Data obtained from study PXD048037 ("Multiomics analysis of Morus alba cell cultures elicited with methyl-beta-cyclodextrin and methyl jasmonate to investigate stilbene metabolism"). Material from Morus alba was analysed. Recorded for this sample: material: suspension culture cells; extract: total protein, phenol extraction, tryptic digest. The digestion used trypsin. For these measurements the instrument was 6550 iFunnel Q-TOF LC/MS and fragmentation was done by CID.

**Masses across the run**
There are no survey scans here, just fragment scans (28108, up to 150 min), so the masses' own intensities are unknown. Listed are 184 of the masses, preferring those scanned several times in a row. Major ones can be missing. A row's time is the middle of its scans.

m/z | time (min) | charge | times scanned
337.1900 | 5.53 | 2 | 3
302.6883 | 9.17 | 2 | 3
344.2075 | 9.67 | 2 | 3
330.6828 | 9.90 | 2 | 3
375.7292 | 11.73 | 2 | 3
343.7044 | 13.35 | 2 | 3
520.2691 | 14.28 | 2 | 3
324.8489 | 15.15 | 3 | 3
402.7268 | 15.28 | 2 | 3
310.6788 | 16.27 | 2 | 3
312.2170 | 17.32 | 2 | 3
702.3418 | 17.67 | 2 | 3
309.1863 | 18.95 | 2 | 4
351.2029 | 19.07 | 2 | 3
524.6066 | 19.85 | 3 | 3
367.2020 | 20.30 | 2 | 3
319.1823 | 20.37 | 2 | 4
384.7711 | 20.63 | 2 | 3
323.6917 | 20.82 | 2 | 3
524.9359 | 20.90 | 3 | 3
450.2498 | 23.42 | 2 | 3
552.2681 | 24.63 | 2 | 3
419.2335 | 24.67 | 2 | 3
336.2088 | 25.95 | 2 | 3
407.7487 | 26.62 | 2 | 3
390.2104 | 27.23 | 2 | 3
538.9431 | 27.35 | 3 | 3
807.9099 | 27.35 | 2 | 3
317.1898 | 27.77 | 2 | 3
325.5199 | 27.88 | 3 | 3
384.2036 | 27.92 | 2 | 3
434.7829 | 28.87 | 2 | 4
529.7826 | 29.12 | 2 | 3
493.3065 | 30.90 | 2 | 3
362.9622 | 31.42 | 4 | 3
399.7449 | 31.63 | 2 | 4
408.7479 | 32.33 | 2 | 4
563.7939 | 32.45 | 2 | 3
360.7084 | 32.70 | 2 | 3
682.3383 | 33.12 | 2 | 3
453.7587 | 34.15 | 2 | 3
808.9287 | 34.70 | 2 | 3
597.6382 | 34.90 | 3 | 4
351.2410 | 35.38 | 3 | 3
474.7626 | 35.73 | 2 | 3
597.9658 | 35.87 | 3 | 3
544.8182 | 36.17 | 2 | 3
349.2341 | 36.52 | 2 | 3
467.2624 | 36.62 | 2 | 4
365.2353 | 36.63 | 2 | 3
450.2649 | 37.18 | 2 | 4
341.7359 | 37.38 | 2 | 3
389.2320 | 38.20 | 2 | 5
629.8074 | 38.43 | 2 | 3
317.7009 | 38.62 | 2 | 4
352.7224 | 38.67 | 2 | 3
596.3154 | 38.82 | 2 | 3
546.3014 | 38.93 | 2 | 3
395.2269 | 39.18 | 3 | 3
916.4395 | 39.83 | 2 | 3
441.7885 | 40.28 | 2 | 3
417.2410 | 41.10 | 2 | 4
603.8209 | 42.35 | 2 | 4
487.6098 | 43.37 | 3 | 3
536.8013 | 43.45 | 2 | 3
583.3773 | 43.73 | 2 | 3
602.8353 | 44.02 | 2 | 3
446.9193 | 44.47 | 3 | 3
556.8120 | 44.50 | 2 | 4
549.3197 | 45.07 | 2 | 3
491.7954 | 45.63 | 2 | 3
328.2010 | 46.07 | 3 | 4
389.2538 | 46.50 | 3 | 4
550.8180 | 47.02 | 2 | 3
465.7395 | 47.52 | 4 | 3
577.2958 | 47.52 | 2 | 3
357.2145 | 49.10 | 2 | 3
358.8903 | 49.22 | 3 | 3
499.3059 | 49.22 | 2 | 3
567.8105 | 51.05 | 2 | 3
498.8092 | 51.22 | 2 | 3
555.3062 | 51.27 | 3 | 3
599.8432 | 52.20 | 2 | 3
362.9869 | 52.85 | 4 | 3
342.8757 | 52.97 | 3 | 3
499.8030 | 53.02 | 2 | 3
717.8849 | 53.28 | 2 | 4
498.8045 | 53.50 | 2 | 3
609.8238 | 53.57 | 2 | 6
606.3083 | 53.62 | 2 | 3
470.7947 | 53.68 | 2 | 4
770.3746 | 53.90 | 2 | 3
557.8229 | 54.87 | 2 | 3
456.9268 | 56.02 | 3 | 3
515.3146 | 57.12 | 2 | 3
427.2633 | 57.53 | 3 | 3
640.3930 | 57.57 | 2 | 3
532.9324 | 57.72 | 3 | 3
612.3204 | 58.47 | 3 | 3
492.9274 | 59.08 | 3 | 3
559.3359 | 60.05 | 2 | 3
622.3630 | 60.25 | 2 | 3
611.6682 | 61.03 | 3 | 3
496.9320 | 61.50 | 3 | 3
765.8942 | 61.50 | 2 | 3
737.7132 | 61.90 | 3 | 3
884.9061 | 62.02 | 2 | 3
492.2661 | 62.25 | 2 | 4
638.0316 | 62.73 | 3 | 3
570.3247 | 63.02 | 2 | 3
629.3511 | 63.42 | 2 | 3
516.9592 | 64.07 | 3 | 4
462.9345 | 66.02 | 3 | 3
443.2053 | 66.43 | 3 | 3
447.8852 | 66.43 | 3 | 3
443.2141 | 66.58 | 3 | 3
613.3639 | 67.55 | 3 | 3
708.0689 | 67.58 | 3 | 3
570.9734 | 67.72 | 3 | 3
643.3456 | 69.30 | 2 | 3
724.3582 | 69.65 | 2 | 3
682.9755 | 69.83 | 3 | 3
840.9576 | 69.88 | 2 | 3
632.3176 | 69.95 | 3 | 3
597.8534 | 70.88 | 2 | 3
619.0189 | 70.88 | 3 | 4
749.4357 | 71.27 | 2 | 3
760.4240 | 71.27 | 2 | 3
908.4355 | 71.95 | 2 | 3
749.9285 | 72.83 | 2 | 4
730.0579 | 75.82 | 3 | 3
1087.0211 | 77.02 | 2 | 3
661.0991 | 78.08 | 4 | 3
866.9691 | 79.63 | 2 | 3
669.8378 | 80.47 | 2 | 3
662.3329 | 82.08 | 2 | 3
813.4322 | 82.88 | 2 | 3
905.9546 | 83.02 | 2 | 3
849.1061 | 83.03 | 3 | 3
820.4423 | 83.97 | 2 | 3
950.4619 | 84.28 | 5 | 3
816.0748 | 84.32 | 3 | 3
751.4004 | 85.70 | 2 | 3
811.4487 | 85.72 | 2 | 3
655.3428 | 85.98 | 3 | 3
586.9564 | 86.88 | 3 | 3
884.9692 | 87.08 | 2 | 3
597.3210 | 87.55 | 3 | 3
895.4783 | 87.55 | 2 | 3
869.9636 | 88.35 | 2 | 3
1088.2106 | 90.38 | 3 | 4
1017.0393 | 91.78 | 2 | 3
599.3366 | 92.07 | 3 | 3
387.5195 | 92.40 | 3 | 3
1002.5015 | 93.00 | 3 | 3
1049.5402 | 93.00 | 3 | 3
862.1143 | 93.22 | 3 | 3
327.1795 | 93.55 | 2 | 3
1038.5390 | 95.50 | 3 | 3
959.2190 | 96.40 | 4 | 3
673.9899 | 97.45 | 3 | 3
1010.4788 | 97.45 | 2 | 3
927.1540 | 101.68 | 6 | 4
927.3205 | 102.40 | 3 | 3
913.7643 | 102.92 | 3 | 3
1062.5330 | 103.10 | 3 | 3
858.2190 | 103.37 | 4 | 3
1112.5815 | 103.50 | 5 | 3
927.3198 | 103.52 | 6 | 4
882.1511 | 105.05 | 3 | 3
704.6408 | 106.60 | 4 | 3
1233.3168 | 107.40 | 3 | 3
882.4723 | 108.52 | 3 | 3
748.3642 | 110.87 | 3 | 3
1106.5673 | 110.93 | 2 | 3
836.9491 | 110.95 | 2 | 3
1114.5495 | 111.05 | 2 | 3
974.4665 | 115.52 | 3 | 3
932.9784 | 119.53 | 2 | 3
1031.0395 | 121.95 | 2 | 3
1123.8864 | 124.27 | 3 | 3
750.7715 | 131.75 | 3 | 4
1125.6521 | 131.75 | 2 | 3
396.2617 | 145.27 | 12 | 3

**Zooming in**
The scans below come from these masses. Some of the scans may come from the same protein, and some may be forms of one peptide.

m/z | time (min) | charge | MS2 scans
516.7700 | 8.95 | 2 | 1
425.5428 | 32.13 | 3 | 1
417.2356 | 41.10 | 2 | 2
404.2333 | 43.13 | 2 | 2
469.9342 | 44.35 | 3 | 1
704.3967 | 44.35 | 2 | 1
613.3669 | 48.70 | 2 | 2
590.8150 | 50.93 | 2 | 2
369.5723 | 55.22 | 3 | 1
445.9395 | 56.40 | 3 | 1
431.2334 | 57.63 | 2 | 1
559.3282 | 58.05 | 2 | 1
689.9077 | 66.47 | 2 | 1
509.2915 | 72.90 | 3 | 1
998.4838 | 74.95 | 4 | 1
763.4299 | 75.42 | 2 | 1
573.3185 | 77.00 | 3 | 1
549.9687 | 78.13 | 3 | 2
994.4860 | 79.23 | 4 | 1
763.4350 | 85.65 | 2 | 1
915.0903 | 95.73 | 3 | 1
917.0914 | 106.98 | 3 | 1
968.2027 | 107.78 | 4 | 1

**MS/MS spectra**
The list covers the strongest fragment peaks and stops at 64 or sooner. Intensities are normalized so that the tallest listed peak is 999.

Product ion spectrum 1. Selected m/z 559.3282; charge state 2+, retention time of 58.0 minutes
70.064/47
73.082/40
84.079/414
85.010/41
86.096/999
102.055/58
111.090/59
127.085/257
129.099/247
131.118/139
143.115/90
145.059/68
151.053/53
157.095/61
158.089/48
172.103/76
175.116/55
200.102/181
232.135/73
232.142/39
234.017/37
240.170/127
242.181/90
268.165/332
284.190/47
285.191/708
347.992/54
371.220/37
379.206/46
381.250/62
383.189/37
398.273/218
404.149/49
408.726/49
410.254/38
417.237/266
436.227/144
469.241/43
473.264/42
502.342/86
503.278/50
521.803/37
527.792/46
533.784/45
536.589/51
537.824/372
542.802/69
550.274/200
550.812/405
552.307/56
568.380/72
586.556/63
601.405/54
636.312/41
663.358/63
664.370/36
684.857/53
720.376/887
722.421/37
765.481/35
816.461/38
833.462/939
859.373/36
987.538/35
Peptide call: IK(carb)IGINGFGR [80%]; else (carb)-IKIGINGFGR [10%]
From: Glyceraldehyde-3-phosphate dehydrogenase (L484_006727, W9RTC6, Morus notabilis)
Fragment annotation under the best match:
* 86.096 = immonium L/I
* 833.462 = y8
* 720.376 = y7
* 285.191 = b2
* 550.812 = prec-NH3^2+
* 268.165 = b2-NH3
* 417.237 = y8^2+
* 398.273 = b3
* 550.274 = y5
* 436.227 = y4
* 568.380 = b5
* 663.358 = y6
* 381.250 = b3-NH3
* 175.116 = y1
* 408.726 = y8-NH3^2+
* 379.206 = y3
* 232.142 = y2
* 722.421 = b7-NH3
* 987.538 = y9-NH3

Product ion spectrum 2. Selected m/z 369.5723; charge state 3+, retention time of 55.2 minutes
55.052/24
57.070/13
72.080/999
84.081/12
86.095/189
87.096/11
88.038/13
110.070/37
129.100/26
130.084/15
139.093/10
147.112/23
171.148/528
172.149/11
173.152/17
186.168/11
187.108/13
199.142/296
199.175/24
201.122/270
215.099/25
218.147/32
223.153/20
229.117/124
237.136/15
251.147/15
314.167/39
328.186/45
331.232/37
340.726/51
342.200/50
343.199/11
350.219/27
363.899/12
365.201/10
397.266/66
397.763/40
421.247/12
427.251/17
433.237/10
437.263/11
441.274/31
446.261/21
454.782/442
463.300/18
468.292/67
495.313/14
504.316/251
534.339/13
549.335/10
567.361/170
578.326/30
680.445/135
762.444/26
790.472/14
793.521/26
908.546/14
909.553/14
Peptide call: VVDLIVHIAK [90%]
From: a variant or close relative of Glyceraldehyde-3-phosphate dehydrogenase (L484_006727, W9RTC6, Morus notabilis)
Fragment annotation:
* 72.080 = immonium V
* 171.148 = a2
* 454.782 = y8^2+
* 199.142 = b2
* 201.122 = y2-NH3
* 504.316 = y9^2+
* 86.095 = immonium L/I
* 567.361 = y5
* 680.445 = y6
* 229.117 = internal DL
* 468.292 = y4
* 397.266 = y7^2+
* 340.726 = y6^2+
* 342.200 = internal DLI
* 328.186 = internal VDL
* 314.167 = b3
* 331.232 = y3
* 110.070 = immonium H
* 218.147 = y2
* 350.219 = internal IVH
* 793.521 = y7
* 129.100 = y1-H2O
* 215.099 = internal VD
* 147.112 = y1
* 446.261 = y8-NH3^2+
* 223.153 = internal HI-CO
* 463.300 = internal LIVH
* 427.251 = b4
* 130.084 = y1-NH3
* 251.147 = internal HI
* 495.313 = y9-H2O^2+
* 909.553 = y8 isotope
* 908.546 = y8
* 187.108 = internal VD-CO
* 88.038 = immonium D
* 84.081 = immonium K-NH3
* 363.899 = prec-NH3^3+

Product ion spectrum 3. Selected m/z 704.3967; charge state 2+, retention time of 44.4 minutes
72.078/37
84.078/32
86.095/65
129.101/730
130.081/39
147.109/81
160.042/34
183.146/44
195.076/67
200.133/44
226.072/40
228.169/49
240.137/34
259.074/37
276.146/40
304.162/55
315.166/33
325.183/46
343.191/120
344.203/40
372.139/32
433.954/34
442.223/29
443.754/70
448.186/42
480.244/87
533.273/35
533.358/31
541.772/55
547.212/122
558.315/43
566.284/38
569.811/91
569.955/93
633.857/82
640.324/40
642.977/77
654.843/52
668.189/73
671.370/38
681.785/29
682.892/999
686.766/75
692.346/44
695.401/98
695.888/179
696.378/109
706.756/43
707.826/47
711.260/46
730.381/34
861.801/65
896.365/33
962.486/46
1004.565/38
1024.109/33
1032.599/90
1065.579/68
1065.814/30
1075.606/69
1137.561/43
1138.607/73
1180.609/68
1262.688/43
Peptide call: VKDSK(carb)TLLFGEK [30%]
From: Glyceraldehyde-3-phosphate dehydrogenase (L484_006727, W9RTC6, Morus notabilis), if the peptide is right
Fragment annotation:
* 129.101 = y1-H2O
* 695.888 = prec-NH3^2+
* 343.191 = b3
* 480.244 = y4
* 147.109 = y1
* 1075.606 = b9
* 1065.579 = y9
* 1180.609 = y10
* 86.095 = immonium L/I
* 654.843 = y11^2+
* 228.169 = b2
* 325.183 = b3-H2O
* 558.315 = b10-NH3^2+
* 72.078 = immonium V
* 315.166 = y3-H2O

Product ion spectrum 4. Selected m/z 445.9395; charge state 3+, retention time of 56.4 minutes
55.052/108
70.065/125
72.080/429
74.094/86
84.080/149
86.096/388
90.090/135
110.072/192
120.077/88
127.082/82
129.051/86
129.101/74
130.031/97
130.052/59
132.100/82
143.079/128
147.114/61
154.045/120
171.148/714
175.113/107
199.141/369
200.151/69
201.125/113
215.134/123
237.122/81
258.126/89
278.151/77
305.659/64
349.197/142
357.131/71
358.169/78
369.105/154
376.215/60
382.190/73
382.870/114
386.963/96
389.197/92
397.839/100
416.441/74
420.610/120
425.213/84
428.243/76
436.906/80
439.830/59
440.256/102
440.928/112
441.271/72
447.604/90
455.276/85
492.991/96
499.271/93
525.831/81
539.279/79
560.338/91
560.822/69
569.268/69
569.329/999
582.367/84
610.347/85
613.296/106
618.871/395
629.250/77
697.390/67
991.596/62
Relative to scan 2, the neutral mass is about 229.10 Da heavier. Shared peaks include scan 2's b2. Shifted by that mass, divided by the ion's charge: that scan's y1 to 376.215 (y3 here), y3 to 560.338 (y5 here), y4 to 697.390 (y6 here), y6^2+ to 455.276 (y8^2+ here), y8^2+ to 569.329 (y10^2+ here).
Peptide call: VVDLIVHIAKTQ [99%]
From: a variant or close relative of Glyceraldehyde-3-phosphate dehydrogenase (L484_006727, W9RTC6, Morus notabilis)
Fragment annotation:
* 569.329 = y10^2+
* 171.148 = a2
* 72.080 = immonium V
* 618.871 = y11^2+
* 86.096 = immonium L/I
* 199.141 = b2
* 110.072 = immonium H
* 84.080 = immonium K-NH3
* 349.197 = y6^2+
* 440.256 = prec-NH3^3+
* 560.338 = y5
* 610.347 = y11-NH3^2+
* 455.276 = y8^2+
* 560.822 = y10-NH3^2+
* 697.390 = y6
* 376.215 = y3

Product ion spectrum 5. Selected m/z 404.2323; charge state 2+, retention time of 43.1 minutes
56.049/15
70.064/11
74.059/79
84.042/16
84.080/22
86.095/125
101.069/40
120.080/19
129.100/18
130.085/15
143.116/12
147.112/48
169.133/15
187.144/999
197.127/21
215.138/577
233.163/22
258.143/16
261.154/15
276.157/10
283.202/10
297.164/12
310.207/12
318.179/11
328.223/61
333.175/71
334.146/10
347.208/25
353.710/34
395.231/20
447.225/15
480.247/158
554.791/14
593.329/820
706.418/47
Peptide call: TLLFGEK [99%]
From: Glyceraldehyde-3-phosphate dehydrogenase (L484_006727, W9RTC6, Morus notabilis)
Fragment annotation:
* 187.144 = a2
* 593.329 = y5
* 215.138 = b2
* 480.247 = y4
* 86.095 = immonium L/I
* 74.059 = a1
* 333.175 = y3
* 328.223 = b3
* 147.112 = y1
* 706.418 = y6
* 353.710 = y6^2+
* 84.080 = immonium K-NH3
* 197.127 = b2-H2O
* 395.231 = prec-H2O^2+
* 120.080 = immonium F
* 258.143 = y2-H2O
* 447.225 = internal LFGE
* 130.085 = y1-NH3
* 310.207 = b3-H2O
* 297.164 = y5^2+
* 318.179 = internal LFG
* 276.157 = y2

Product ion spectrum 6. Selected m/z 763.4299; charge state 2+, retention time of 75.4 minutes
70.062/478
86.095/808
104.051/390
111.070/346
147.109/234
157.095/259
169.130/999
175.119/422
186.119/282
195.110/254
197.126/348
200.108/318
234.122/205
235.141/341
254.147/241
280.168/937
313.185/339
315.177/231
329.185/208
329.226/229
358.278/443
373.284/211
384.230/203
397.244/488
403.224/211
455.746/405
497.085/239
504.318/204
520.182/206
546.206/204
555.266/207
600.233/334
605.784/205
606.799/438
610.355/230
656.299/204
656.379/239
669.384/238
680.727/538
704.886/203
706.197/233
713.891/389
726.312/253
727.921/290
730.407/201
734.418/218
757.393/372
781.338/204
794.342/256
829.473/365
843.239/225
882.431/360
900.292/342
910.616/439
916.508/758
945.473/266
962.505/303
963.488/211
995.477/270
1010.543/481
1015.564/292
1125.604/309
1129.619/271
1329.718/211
Peptide call: VPTVNVSVVDLT(fo)VR [85%]
From: a variant or close relative of Glyceraldehyde-3-phosphate dehydrogenase (L484_006727, W9RTC6, Morus notabilis)
Fragment annotation:
* 169.130 = a2
* 280.168 = b3-H2O
* 86.095 = immonium L/I
* 916.508 = y8
* 397.244 = b4
* 1010.543 = b10
* 70.062 = immonium P
* 175.119 = y1
* 713.891 = y13^2+
* 829.473 = y7
* 197.126 = b2
* 313.185 = internal VNV
* 1015.564 = y9
* 1129.619 = y10
* 656.379 = y12-H2O^2+
* 610.355 = b6
* 1329.718 = y12
* 403.224 = y3
* 704.886 = y13-H2O^2+
* 730.407 = y6

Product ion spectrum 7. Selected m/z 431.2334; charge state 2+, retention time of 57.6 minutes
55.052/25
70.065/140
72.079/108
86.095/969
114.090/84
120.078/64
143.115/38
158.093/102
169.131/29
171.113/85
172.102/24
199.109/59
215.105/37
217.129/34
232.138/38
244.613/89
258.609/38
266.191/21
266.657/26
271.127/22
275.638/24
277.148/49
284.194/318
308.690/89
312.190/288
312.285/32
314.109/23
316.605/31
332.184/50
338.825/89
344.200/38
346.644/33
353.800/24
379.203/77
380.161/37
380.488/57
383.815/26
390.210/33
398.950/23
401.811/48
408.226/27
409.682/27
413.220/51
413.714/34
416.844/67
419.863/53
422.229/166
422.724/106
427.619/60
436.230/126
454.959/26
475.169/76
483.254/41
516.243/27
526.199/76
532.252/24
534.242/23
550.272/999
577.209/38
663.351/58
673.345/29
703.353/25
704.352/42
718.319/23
Peptide call: (fo)-IGINGFGR [90%]
From: Glyceraldehyde-3-phosphate dehydrogenase (L484_006727, W9RTC6, Morus notabilis)
Fragment annotation:
* 550.272 = y5
* 86.095 = immonium L/I
* 284.194 = a3
* 312.190 = b3
* 422.229 = prec-H2O^2+
* 436.230 = y4
* 422.724 = prec-NH3^2+
* 158.093 = y1-NH3
* 171.113 = a2
* 114.090 = a1
* 379.203 = y3
* 120.078 = immonium F
* 199.109 = b2
* 663.351 = y6
* 332.184 = y6^2+
* 483.254 = b5
* 232.138 = y2
* 408.226 = b4-H2O
* 703.353 = y7-NH3
* 275.638 = y5^2+

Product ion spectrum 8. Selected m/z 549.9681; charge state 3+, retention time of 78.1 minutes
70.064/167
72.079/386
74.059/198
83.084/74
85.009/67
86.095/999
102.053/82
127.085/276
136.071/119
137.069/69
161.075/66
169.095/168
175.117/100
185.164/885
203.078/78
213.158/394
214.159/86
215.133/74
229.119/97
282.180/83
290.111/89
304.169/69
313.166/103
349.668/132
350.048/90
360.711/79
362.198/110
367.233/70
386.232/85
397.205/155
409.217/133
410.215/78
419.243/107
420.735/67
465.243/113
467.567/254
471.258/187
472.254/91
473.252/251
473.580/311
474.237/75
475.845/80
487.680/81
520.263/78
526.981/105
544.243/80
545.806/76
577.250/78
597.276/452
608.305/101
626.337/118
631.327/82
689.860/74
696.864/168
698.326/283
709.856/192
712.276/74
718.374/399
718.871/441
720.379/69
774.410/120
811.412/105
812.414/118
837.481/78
Peptide call: VLPS(fo)LNGKLTGM(ox)AFR [20%]; else VLPSLNGK(fo)LTGM(ox)AFR [20%]
From: a variant or close relative of Glyceraldehyde-3-phosphate dehydrogenase (L484_006727, W9RTC6, Morus notabilis), if the peptide is right
Fragment annotation under the best match:
* 86.095 = immonium L/I
* 185.164 = a2
* 597.276 = y5
* 718.871 = y13^2+ isotope
* 718.374 = y13^2+
* 213.158 = b2
* 72.079 = immonium V
* 698.326 = y6
* 74.059 = immonium T
* 709.856 = y13-NH3^2+
* 70.064 = immonium P
* 397.205 = y7-H2O^2+
* 349.668 = y6^2+
* 419.243 = b8^2+
* 811.412 = y7
* 175.117 = y1
* 229.119 = internal S(fo)L
* 837.481 = b8
* 545.806 = b11-H2O^2+

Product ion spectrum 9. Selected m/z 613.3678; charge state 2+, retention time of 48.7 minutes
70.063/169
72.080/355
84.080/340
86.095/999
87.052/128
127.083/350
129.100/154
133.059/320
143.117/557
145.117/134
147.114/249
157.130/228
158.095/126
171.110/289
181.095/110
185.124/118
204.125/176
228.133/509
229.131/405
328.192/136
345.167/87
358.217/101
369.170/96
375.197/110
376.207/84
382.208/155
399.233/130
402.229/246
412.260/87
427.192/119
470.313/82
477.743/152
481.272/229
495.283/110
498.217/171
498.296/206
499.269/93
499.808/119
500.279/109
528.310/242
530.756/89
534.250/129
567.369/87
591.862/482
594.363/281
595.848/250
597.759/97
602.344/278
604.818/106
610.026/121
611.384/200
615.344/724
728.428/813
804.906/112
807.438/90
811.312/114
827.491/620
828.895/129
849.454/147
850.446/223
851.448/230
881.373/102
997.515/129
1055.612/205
Peptide call: AVGK(carb)VLPSLNGK [90%]
From: a variant or close relative of Glyceraldehyde-3-phosphate dehydrogenase (L484_006727, W9RTC6, Morus notabilis)
Fragment annotation:
* 86.095 = immonium L/I
* 728.428 = y7
* 615.344 = y6
* 827.491 = y8
* 143.117 = a2
* 228.133 = b3
* 229.131 = internal GK(carb)
* 72.080 = immonium V
* 84.080 = immonium K-NH3
* 171.110 = b2
* 594.363 = b6-NH3
* 147.114 = y1
* 528.310 = y10^2+
* 481.272 = b5-NH3
* 498.296 = b5
* 1055.612 = y10
* 611.384 = b6
* 70.063 = immonium P
* 382.208 = b4-NH3
* 399.233 = b4
* 499.808 = y9^2+
* 500.279 = y5-H2O

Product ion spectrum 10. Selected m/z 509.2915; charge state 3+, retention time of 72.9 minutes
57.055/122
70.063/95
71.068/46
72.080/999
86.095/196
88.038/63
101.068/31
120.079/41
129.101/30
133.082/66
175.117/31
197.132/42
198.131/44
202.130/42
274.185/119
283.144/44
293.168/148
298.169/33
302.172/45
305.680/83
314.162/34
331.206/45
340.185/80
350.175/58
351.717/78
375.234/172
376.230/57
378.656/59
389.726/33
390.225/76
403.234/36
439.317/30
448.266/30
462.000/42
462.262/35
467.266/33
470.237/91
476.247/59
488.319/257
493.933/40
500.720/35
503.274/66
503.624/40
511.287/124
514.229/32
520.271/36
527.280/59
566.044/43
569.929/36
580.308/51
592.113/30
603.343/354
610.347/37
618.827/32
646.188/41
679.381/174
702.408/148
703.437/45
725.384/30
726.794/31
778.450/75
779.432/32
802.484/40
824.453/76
Same neutral mass as scan 6, in a different charge state, but 3 min earlier. A modification may sit on another residue here, which would move the fragments between the two sites. Shared peaks include that scan's b2, b6 and y1.
Peptide call: VPTVNVS(fo)VVDLTVR [85%]
From: a variant or close relative of Glyceraldehyde-3-phosphate dehydrogenase (L484_006727, W9RTC6, Morus notabilis)
Fragment annotation:
* 72.080 = immonium V
* 603.343 = y5
* 488.319 = y4
* 86.095 = immonium L/I
* 375.234 = y3
* 293.168 = y5-H2O^2+
* 702.408 = y6
* 511.287 = b5
* 274.185 = y2
* 70.063 = immonium P
* 351.717 = y6^2+
* 824.453 = b8
* 88.038 = immonium D
* 302.172 = y5^2+
* 197.132 = b2
* 503.624 = prec-NH3^3+
* 610.347 = b6
* 175.117 = y1
* 725.384 = b7

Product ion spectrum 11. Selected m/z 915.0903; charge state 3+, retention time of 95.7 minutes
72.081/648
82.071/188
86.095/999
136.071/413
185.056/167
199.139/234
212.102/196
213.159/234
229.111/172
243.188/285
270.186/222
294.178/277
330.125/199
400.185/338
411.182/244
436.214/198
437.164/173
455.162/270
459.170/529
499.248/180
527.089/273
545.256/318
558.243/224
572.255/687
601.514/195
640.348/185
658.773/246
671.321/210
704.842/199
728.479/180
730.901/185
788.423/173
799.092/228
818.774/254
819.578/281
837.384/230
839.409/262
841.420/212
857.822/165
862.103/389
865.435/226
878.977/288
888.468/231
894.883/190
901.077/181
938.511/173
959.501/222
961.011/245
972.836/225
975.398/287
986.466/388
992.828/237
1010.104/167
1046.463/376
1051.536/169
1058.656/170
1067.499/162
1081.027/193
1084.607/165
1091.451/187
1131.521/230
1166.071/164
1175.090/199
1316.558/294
Peptide call: DDVELVAVNDPFITTDYM(ox)TYMFK [55%]; else DDVELVAVNDPFITTDYMTYM(ox)FK [35%]
From: Glyceraldehyde-3-phosphate dehydrogenase (L484_006727, W9RTC6, Morus notabilis) (or a close relative)
Fragment annotation under the best match:
* 86.095 = immonium L/I
* 572.255 = b5
* 72.081 = immonium V
* 459.170 = b4
* 1316.558 = y10
* 294.178 = y2
* 658.773 = y10^2+
* 837.384 = y13^2+
* 841.420 = b8
* 671.321 = b6
* 330.125 = b3
* 894.883 = y14^2+

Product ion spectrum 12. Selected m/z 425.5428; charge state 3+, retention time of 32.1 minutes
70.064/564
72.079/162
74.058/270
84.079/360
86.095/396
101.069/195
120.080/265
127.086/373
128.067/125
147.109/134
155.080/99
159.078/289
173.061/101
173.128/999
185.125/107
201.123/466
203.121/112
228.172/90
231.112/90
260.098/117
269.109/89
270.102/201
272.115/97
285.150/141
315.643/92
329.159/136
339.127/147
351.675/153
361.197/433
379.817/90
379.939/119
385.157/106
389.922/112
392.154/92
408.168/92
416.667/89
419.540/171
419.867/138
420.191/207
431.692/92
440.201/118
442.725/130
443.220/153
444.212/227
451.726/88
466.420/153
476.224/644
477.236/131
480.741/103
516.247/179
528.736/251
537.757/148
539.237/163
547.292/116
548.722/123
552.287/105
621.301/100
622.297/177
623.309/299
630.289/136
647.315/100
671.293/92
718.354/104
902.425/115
Peptide call: TVDGPSAK(carb)DWR [90%]
From: a variant or close relative of Glyceraldehyde-3-phosphate dehydrogenase (L484_006727, W9RTC6, Morus notabilis)
Fragment annotation:
* 173.128 = a2
* 476.224 = y3
* 70.064 = immonium P
* 201.123 = b2
* 361.197 = y2
* 127.086 = internal GP-CO
* 419.540 = prec-H2O^3+
* 72.079 = immonium V
* 419.867 = prec-NH3^3+
* 442.725 = y7-H2O^2+
* 718.354 = y5
* 647.315 = y4
* 155.080 = internal GP
* 451.726 = y7^2+

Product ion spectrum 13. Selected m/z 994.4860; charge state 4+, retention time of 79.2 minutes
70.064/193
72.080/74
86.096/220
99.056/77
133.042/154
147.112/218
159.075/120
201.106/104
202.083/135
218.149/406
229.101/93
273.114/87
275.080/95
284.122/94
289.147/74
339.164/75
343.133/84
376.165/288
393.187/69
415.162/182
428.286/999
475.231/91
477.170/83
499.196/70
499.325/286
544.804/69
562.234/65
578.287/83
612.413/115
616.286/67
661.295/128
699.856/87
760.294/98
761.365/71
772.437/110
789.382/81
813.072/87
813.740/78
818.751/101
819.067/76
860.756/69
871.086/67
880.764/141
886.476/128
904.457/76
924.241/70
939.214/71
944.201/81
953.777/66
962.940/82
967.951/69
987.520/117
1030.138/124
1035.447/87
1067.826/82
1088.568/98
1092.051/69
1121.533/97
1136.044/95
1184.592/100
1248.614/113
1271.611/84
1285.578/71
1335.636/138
Peptide call: DAPMFVVGVNEHEYKPELNVVSNASC(cam)TTNC(cam)LAPLAK [90%]
From: a variant or close relative of Glyceraldehyde-3-phosphate dehydrogenase (L484_006727, W9RTC6, Morus notabilis)
Fragment annotation:
* 428.286 = y4
* 218.149 = y2
* 376.165 = internal PMF
* 499.325 = y5
* 86.096 = immonium L/I
* 147.112 = y1
* 70.064 = immonium P
* 415.162 = b4
* 133.042 = immonium C(cam)
* 880.764 = b24^3+
* 1335.636 = y12
* 202.083 = internal SN
* 661.295 = b6
* 886.476 = y8
* 159.075 = a2
* 987.520 = y9
* 612.413 = y6
* 1248.614 = y11
* 772.437 = y7
* 201.106 = internal PM-CO
* 1184.592 = b21^2+
* 1088.568 = y10
* 1121.533 = y21-NH3^2+
* 275.080 = internal NC(cam)
* 284.122 = b3
* 229.101 = internal PM
* 962.940 = b17-H2O^2+
* 819.067 = b22^3+
* 72.080 = immonium V
* 616.286 = y11-NH3^2+
* 562.234 = b5

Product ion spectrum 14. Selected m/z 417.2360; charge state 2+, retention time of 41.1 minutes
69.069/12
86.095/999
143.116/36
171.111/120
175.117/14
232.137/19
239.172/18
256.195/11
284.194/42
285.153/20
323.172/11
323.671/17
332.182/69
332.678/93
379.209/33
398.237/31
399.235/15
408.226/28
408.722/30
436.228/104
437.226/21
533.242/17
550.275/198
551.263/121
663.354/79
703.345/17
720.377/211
Compared with scan 7, the neutral mass is about 27.99 Da lighter. The peaks in common include scan 7's y2, y3, y4, y5, y6 and y6^2+. Shifted by that mass: that scan's b2 to 171.111, b3 to 284.194.
Peptide call: IGINGFGR [99%]
From: Glyceraldehyde-3-phosphate dehydrogenase (L484_006727, W9RTC6, Morus notabilis)
Fragment annotation:
* 86.095 = immonium L/I
* 720.377 = y7
* 550.275 = y5
* 171.111 = b2
* 436.228 = y4
* 663.354 = y6
* 332.182 = y6^2+
* 284.194 = b3
* 143.116 = a2
* 379.209 = y3
* 398.237 = b4
* 408.722 = prec-NH3^2+
* 408.226 = prec-H2O^2+
* 285.153 = internal GIN
* 232.137 = y2
* 533.242 = y5-NH3
* 323.671 = y6-NH3^2+
* 703.345 = y7-NH3
* 175.117 = y1

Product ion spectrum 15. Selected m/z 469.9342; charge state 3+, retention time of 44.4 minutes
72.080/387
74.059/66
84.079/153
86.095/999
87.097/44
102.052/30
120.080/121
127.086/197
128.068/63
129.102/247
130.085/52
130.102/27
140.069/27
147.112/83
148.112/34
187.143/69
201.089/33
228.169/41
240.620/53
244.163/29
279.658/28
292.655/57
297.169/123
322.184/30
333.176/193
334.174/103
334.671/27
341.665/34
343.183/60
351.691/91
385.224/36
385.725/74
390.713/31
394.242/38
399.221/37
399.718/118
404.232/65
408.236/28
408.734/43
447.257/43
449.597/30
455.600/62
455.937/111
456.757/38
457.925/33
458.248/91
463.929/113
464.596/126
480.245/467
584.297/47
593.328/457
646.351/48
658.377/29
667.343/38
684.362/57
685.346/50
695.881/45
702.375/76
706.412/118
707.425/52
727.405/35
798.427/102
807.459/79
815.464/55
Against scan 5, the neutral mass is about 600.33 Da heavier. Shared peaks include that scan's y1, y3, y4, y5, y5^2+ and y6. Shifted by that mass: that scan's b2 to 815.464 (b7 here).
Peptide call: VKDSK(carb)TLLFGEK [85%]
From: Glyceraldehyde-3-phosphate dehydrogenase (L484_006727, W9RTC6, Morus notabilis)
Fragment annotation:
* 86.095 = immonium L/I
* 480.245 = y4
* 593.328 = y5
* 72.080 = immonium V
* 129.102 = y1-H2O
* 333.176 = y3
* 297.169 = y5^2+
* 120.080 = immonium F
* 399.718 = b7-NH3^2+
* 706.412 = y6
* 463.929 = prec-H2O^3+
* 798.427 = b7-NH3
* 351.691 = b6^2+
* 147.112 = y1
* 807.459 = y7
* 702.375 = b6
* 74.059 = y1^2+
* 404.232 = y7^2+
* 343.183 = b6-NH3^2+
* 292.655 = b5-NH3^2+
* 684.362 = b6-H2O
* 815.464 = b7
* 130.085 = y1-NH3
* 685.346 = b6-NH3
* 646.351 = y11-NH3^2+
* 584.297 = b5-NH3
* 87.097 = immonium L/I isotope
* 228.169 = b2
* 408.236 = b7^2+

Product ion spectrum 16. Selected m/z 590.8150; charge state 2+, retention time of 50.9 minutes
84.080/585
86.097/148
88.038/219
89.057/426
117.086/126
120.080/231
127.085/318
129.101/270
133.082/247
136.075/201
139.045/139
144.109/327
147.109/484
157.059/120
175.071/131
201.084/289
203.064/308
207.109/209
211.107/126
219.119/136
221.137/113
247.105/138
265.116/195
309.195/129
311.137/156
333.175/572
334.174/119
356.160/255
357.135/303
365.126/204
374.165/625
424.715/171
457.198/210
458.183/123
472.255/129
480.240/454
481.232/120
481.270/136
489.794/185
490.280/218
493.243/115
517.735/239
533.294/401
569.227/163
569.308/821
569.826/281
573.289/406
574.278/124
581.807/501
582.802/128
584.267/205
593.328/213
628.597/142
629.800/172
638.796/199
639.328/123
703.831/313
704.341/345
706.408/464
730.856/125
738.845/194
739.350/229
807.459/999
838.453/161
Relative to scan 15, this peptide measures about 227.17 Da lighter. The peaks in common include scan 15's y1, y3, y4, y5, y6 and y7.
Peptide call: DSK(carb)TLLFGEK [90%]
From: Glyceraldehyde-3-phosphate dehydrogenase (L484_006727, W9RTC6, Morus notabilis)
Fragment annotation:
* 807.459 = y7
* 374.165 = b3
* 84.080 = immonium K-NH3
* 333.175 = y3
* 581.807 = prec-H2O^2+
* 147.109 = y1
* 706.408 = y6
* 480.240 = y4
* 533.294 = y9^2+
* 203.064 = b2
* 357.135 = b3-NH3
* 129.101 = y1-H2O
* 356.160 = b3-H2O
* 120.080 = immonium F
* 88.038 = a1
* 593.328 = y5
* 457.198 = b4-H2O
* 86.097 = immonium L/I
* 481.270 = y8-NH3^2+
* 175.071 = a2
* 458.183 = b4-NH3

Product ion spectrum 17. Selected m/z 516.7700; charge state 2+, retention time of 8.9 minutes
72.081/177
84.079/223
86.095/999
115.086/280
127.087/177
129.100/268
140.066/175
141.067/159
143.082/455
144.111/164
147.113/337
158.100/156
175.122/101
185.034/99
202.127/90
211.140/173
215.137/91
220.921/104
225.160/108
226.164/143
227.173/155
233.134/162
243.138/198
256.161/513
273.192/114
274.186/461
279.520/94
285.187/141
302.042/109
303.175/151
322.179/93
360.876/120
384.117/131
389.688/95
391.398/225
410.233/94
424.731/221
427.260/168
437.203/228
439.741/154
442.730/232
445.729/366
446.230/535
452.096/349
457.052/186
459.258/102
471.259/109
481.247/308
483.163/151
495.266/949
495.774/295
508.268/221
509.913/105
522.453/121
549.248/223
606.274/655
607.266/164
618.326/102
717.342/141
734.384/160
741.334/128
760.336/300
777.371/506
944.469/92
Peptide call: AAIK(carb)GESEGK [90%]
From: a variant or close relative of Glyceraldehyde-3-phosphate dehydrogenase (L484_006727, W9RTC6, Morus notabilis)
Fragment annotation:
* 86.095 = immonium L/I
* 606.274 = y6
* 256.161 = b3
* 777.371 = y7
* 143.082 = b2
* 445.729 = y8^2+
* 147.113 = y1
* 481.247 = y9^2+
* 760.336 = y7-NH3
* 115.086 = a2
* 129.100 = y1-H2O
* 549.248 = y5
* 427.260 = b4
* 410.233 = b4-NH3
* 944.469 = y9-NH3

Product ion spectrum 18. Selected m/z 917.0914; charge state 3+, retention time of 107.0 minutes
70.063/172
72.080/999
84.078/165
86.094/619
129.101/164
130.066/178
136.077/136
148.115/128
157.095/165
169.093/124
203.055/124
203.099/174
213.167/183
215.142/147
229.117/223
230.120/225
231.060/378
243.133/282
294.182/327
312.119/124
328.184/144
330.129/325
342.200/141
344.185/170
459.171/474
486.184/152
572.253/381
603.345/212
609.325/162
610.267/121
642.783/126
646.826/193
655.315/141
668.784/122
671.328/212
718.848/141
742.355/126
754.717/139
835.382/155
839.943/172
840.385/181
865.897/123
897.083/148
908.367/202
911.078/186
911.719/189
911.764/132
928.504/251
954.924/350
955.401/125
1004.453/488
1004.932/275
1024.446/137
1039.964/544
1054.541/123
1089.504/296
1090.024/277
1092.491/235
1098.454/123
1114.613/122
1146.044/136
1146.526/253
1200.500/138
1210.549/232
Peptide call: DDVELVAVNDPFITTDYMTYMFK with a sodium ion in place of a proton (+21.982 Da); the site is not settled [40%]
From: Glyceraldehyde-3-phosphate dehydrogenase (L484_006727, W9RTC6, Morus notabilis) (or a close relative), if the peptide is right
Fragment annotation:
* 72.080 = immonium V
* 86.094 = immonium L/I
* 1039.964 = y17^2+
* 1004.453 = y16^2+
* 459.171 = b4
* 572.253 = b5
* 231.060 = b2
* 954.924 = y15^2+
* 294.182 = y2
* 330.129 = b3
* 1089.504 = y18^2+
* 243.133 = internal EL
* 1092.491 = b10
* 1210.549 = y20^2+
* 229.117 = internal VE
* 671.328 = b6
* 911.078 = prec-H2O^3+
* 70.063 = immonium P
* 129.101 = y1-H2O
* 342.200 = internal VEL
* 1146.044 = y19^2+
* 136.077 = immonium Y
* 742.355 = b7
* 312.119 = b3-H2O
* 1098.454 = y8

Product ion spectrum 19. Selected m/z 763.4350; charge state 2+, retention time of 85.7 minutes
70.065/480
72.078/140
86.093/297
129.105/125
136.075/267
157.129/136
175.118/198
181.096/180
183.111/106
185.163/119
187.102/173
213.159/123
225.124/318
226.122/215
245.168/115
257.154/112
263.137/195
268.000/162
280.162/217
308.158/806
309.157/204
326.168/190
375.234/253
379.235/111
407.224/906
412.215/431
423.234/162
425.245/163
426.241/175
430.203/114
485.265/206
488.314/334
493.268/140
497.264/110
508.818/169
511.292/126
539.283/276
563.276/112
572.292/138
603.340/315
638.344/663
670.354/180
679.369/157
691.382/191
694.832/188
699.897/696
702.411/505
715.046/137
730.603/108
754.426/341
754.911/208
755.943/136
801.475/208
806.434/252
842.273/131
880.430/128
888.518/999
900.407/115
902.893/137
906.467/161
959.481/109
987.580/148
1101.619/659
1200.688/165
Same neutral mass as scan 10, in a different charge state, but 13 min later. A modification may sit on another residue here, which would move the fragments between the two sites. Shared peaks include scan 10's y1, y3, y4, y5 and y6.
Peptide call: (fo)-VPTVNVSVVDLTVR [90%]
From: a variant or close relative of Glyceraldehyde-3-phosphate dehydrogenase (L484_006727, W9RTC6, Morus notabilis)
Fragment annotation:
* 888.518 = y8
* 407.224 = b4-H2O
* 308.158 = b3-H2O
* 699.897 = y13^2+
* 638.344 = b6
* 1101.619 = y10
* 702.411 = y6
* 70.065 = immonium P
* 412.215 = internal PTVN
* 754.426 = prec-H2O^2+
* 488.314 = y4
* 225.124 = b2
* 603.340 = y5
* 86.093 = immonium L/I
* 539.283 = b5
* 375.234 = y3
* 806.434 = b8-H2O
* 754.911 = prec-NH3^2+
* 801.475 = y7
* 175.118 = y1
* 691.382 = y13-NH3^2+
* 326.168 = b3
* 1200.688 = y11
* 425.245 = b4
* 987.580 = y9
* 72.078 = immonium V

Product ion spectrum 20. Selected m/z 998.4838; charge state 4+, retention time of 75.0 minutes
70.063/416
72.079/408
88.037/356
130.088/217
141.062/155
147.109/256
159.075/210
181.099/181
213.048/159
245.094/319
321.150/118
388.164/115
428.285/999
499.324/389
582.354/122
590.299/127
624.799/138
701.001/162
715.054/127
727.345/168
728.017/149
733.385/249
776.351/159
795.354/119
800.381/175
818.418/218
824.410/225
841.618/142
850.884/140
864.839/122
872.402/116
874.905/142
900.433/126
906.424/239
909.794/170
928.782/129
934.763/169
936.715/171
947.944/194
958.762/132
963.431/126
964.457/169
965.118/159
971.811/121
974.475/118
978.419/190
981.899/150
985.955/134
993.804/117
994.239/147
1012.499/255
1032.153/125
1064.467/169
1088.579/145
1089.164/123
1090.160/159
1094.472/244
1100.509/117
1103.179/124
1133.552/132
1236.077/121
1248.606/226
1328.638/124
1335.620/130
Against scan 13, the neutral mass is about 15.99 Da heavier. Recurring here: scan 13's y4, y5, y10, y11 and y12. Shifted by that mass, divided by the ion's charge: that scan's b22^3+ to 824.410.
Peptide call: DAPM(ox)FVVGVNEHEYKPELNVVSNASC(cam)TTNC(cam)LAPLAK [60%]
From: a variant or close relative of Glyceraldehyde-3-phosphate dehydrogenase (L484_006727, W9RTC6, Morus notabilis), if the peptide is right
Fragment annotation:
* 428.285 = y4
* 70.063 = immonium P
* 72.079 = immonium V
* 499.324 = y5
* 906.424 = b16-H2O^2+
* 1248.606 = y11
* 824.410 = b22^3+
* 130.088 = y1-NH3
* 159.075 = a2
* 776.351 = b7
* 994.239 = prec-NH3^4+
* 1088.579 = y10
* 624.799 = y11^2+
* 1335.620 = y12
* 590.299 = internal PM(ox)FVV
* 1328.638 = b24^2+
* 1236.077 = b22^2+
* 388.164 = internal NC(cam)L

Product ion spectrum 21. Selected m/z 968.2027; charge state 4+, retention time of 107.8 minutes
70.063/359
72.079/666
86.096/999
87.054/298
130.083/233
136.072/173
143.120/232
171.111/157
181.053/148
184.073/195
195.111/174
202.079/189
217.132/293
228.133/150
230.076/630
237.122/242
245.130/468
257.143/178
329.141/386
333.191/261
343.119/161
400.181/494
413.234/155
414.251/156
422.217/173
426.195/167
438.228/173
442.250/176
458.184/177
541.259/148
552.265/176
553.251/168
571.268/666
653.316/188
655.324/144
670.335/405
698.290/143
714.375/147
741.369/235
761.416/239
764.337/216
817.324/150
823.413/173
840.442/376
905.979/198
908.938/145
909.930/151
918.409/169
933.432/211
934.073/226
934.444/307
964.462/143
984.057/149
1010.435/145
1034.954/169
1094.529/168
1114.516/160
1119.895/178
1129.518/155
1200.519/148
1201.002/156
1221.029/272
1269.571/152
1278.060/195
Peptide call: NDVELVAVNDPFITTDYMTYM(ox)FK(carb)FDSVHGQWK [20%]; else NDVELVAVNDPFITTDYM(ox)TYMFK(carb)FDSVHGQWK [15%]
From: Glyceraldehyde-3-phosphate dehydrogenase (L484_006727, W9RTC6, Morus notabilis), if the peptide is right
Fragment annotation under the best match:
* 86.096 = immonium L/I
* 72.079 = immonium V
* 571.268 = b5
* 230.076 = b2
* 400.181 = internal AVND
* 670.335 = b6
* 329.141 = b3
* 840.442 = b8
* 70.063 = immonium P
* 87.054 = a1
* 333.191 = y2
* 741.369 = b7
* 202.079 = a2
* 653.316 = b6-NH3
* 458.184 = b4
* 552.265 = y9^2+
* 136.072 = immonium Y
* 823.413 = b8-NH3
* 553.251 = b5-H2O
* 426.195 = internal VNDP
* 171.111 = internal VA
* 413.234 = internal ELVA
* 655.324 = y5

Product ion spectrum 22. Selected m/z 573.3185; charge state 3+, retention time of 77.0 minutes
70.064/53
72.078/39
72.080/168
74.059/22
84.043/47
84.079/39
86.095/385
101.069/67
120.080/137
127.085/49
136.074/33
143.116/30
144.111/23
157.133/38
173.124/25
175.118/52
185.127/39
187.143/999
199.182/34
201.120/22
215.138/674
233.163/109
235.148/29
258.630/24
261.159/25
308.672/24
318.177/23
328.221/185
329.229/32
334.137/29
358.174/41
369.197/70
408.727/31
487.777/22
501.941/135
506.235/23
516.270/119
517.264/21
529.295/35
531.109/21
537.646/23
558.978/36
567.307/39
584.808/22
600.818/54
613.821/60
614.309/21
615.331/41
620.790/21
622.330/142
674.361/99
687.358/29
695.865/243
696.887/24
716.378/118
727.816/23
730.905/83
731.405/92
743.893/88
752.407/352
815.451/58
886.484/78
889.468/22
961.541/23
Compared with scan 5, this peptide measures about 910.48 Da heavier. Recurring here: scan 5's b2 and b3. Moved by the same mass, divided by the ion's charge: that scan's y5^2+ to 752.407 (y13^2+ here).
Peptide call: TLLFGEK(carb)AVTVFGHR [90%]
From: Glyceraldehyde-3-phosphate dehydrogenase (L484_006727, W9RTC6, Morus notabilis)
Fragment annotation:
* 187.143 = a2
* 215.138 = b2
* 86.095 = immonium L/I
* 752.407 = y13^2+
* 695.865 = y12^2+
* 328.221 = b3
* 72.080 = immonium V
* 622.330 = y11^2+
* 120.080 = immonium F
* 501.941 = y13^3+
* 516.270 = y4
* 716.378 = y6
* 233.163 = internal LF-CO
* 743.893 = y13-NH3^2+
* 886.484 = y8
* 369.197 = y3
* 613.821 = y11-NH3^2+
* 815.451 = y7
* 175.118 = y1
* 84.043 = immonium E-H2O
* 615.331 = y5
* 567.307 = prec-H2O^3+
* 529.295 = y9^2+
* 687.358 = y12-NH3^2+
* 334.137 = internal FGE
* 261.159 = internal LF
* 318.177 = internal LFG
* 74.059 = a1
* 201.120 = internal VT
* 584.808 = y10-H2O^2+

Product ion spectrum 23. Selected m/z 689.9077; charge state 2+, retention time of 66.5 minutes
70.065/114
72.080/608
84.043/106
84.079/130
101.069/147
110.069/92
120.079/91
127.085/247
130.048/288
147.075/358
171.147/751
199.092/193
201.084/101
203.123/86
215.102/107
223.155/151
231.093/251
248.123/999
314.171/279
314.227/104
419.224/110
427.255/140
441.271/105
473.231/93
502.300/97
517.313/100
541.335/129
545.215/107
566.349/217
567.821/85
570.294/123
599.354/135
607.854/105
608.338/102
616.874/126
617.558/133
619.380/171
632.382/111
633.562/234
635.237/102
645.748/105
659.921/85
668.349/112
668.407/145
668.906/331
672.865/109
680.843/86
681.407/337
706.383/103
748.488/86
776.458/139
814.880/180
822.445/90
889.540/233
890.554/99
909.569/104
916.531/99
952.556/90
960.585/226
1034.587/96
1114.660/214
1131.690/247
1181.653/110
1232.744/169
Relative to scan 2, the neutral mass is about 272.11 Da heavier. The peaks in common include that scan's b3 and b4. Shifted by that mass: that scan's y1 to 419.224 (y3 here), y6 to 952.556 (y8 here).
Peptide call: VVDLIVHIAK(carb)TQ [90%]
From: a variant or close relative of Glyceraldehyde-3-phosphate dehydrogenase (L484_006727, W9RTC6, Morus notabilis)
Fragment annotation:
* 248.123 = y2
* 171.147 = a2
* 72.080 = immonium V
* 147.075 = y1
* 681.407 = prec-NH3^2+
* 130.048 = y1-NH3
* 314.171 = b3
* 1131.690 = b10
* 889.540 = b8
* 960.585 = b9
* 566.349 = b10^2+
* 1114.660 = b10-NH3
* 1232.744 = b11
* 427.255 = b4
* 776.458 = b7
* 616.874 = b11^2+
* 419.224 = y3
* 215.102 = internal VD
* 84.043 = immonium Q-NH3
* 441.271 = internal VDLI
* 473.231 = y4-NH3
* 110.069 = immonium H
* 952.556 = y8
* 822.445 = y7-NH3

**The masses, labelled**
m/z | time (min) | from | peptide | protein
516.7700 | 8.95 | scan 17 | AAIK(carb)GESEGK | a variant or close relative of Glyceraldehyde-3-phosphate dehydrogenase (W9RTC6)
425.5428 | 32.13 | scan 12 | TVDGPSAK(carb)DWR | a variant or close relative of Glyceraldehyde-3-phosphate dehydrogenase (W9RTC6)
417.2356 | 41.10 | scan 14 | IGINGFGR | Glyceraldehyde-3-phosphate dehydrogenase (W9RTC6)
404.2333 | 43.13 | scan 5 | TLLFGEK | Glyceraldehyde-3-phosphate dehydrogenase (W9RTC6)
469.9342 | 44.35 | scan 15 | VKDSK(carb)TLLFGEK | Glyceraldehyde-3-phosphate dehydrogenase (W9RTC6)
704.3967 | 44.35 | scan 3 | VKDSK(carb)TLLFGEK (only a guess) | Glyceraldehyde-3-phosphate dehydrogenase (W9RTC6), if the peptide is right
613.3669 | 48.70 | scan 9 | AVGK(carb)VLPSLNGK | a variant or close relative of Glyceraldehyde-3-phosphate dehydrogenase (W9RTC6)
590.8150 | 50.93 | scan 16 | DSK(carb)TLLFGEK | Glyceraldehyde-3-phosphate dehydrogenase (W9RTC6)
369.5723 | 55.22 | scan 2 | VVDLIVHIAK | a variant or close relative of Glyceraldehyde-3-phosphate dehydrogenase (W9RTC6)
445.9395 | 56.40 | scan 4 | VVDLIVHIAKTQ | a variant or close relative of Glyceraldehyde-3-phosphate dehydrogenase (W9RTC6)
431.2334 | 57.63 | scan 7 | (fo)-IGINGFGR | Glyceraldehyde-3-phosphate dehydrogenase (W9RTC6)
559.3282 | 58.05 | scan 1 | IK(carb)IGINGFGR (site uncertain) | Glyceraldehyde-3-phosphate dehydrogenase (W9RTC6)
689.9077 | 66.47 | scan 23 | VVDLIVHIAK(carb)TQ | a variant or close relative of Glyceraldehyde-3-phosphate dehydrogenase (W9RTC6)
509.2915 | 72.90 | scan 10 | VPTVNVS(fo)VVDLTVR | a variant or close relative of Glyceraldehyde-3-phosphate dehydrogenase (W9RTC6)
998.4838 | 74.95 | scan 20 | DAPM(ox)FVVGVNEHEYKPELNVVSNASC(cam)TTNC(cam)LAPLAK (uncertain) | a variant or close relative of Glyceraldehyde-3-phosphate dehydrogenase (W9RTC6), if the peptide is right
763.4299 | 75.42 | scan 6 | VPTVNVSVVDLT(fo)VR | a variant or close relative of Glyceraldehyde-3-phosphate dehydrogenase (W9RTC6)
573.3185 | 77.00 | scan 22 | TLLFGEK(carb)AVTVFGHR | Glyceraldehyde-3-phosphate dehydrogenase (W9RTC6)
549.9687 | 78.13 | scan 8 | VLPS(fo)LNGKLTGM(ox)AFR (only a guess) | a variant or close relative of Glyceraldehyde-3-phosphate dehydrogenase (W9RTC6), if the peptide is right
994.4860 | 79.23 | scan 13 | DAPMFVVGVNEHEYKPELNVVSNASC(cam)TTNC(cam)LAPLAK | a variant or close relative of Glyceraldehyde-3-phosphate dehydrogenase (W9RTC6)
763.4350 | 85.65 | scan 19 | (fo)-VPTVNVSVVDLTVR | a variant or close relative of Glyceraldehyde-3-phosphate dehydrogenase (W9RTC6)
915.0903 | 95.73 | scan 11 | DDVELVAVNDPFITTDYM(ox)TYMFK (site uncertain) | Glyceraldehyde-3-phosphate dehydrogenase (W9RTC6) (or a close relative)
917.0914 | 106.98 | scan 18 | DDVELVAVNDPFITTDYMTYMFK with a sodium ion in place of a proton (+21.982 Da) (unlocalised) (only a guess) | Glyceraldehyde-3-phosphate dehydrogenase (W9RTC6) (or a close relative), if the peptide is right
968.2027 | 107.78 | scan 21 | NDVELVAVNDPFITTDYMTYM(ox)FK(carb)FDSVHGQWK (only a guess) | Glyceraldehyde-3-phosphate dehydrogenase (W9RTC6), if the peptide is right

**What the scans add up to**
- Scans 1, 2, 4, 5, 6, 7, 9, 10, 11, 12, 13, 14, 15, 16, 17, 19, 22 and 23: 14 peptides of Glyceraldehyde-3-phosphate dehydrogenase (L484_006727, W9RTC6, Morus notabilis) or of its close relatives. Scans 3, 8, 18, 20 and 21 may belong here too.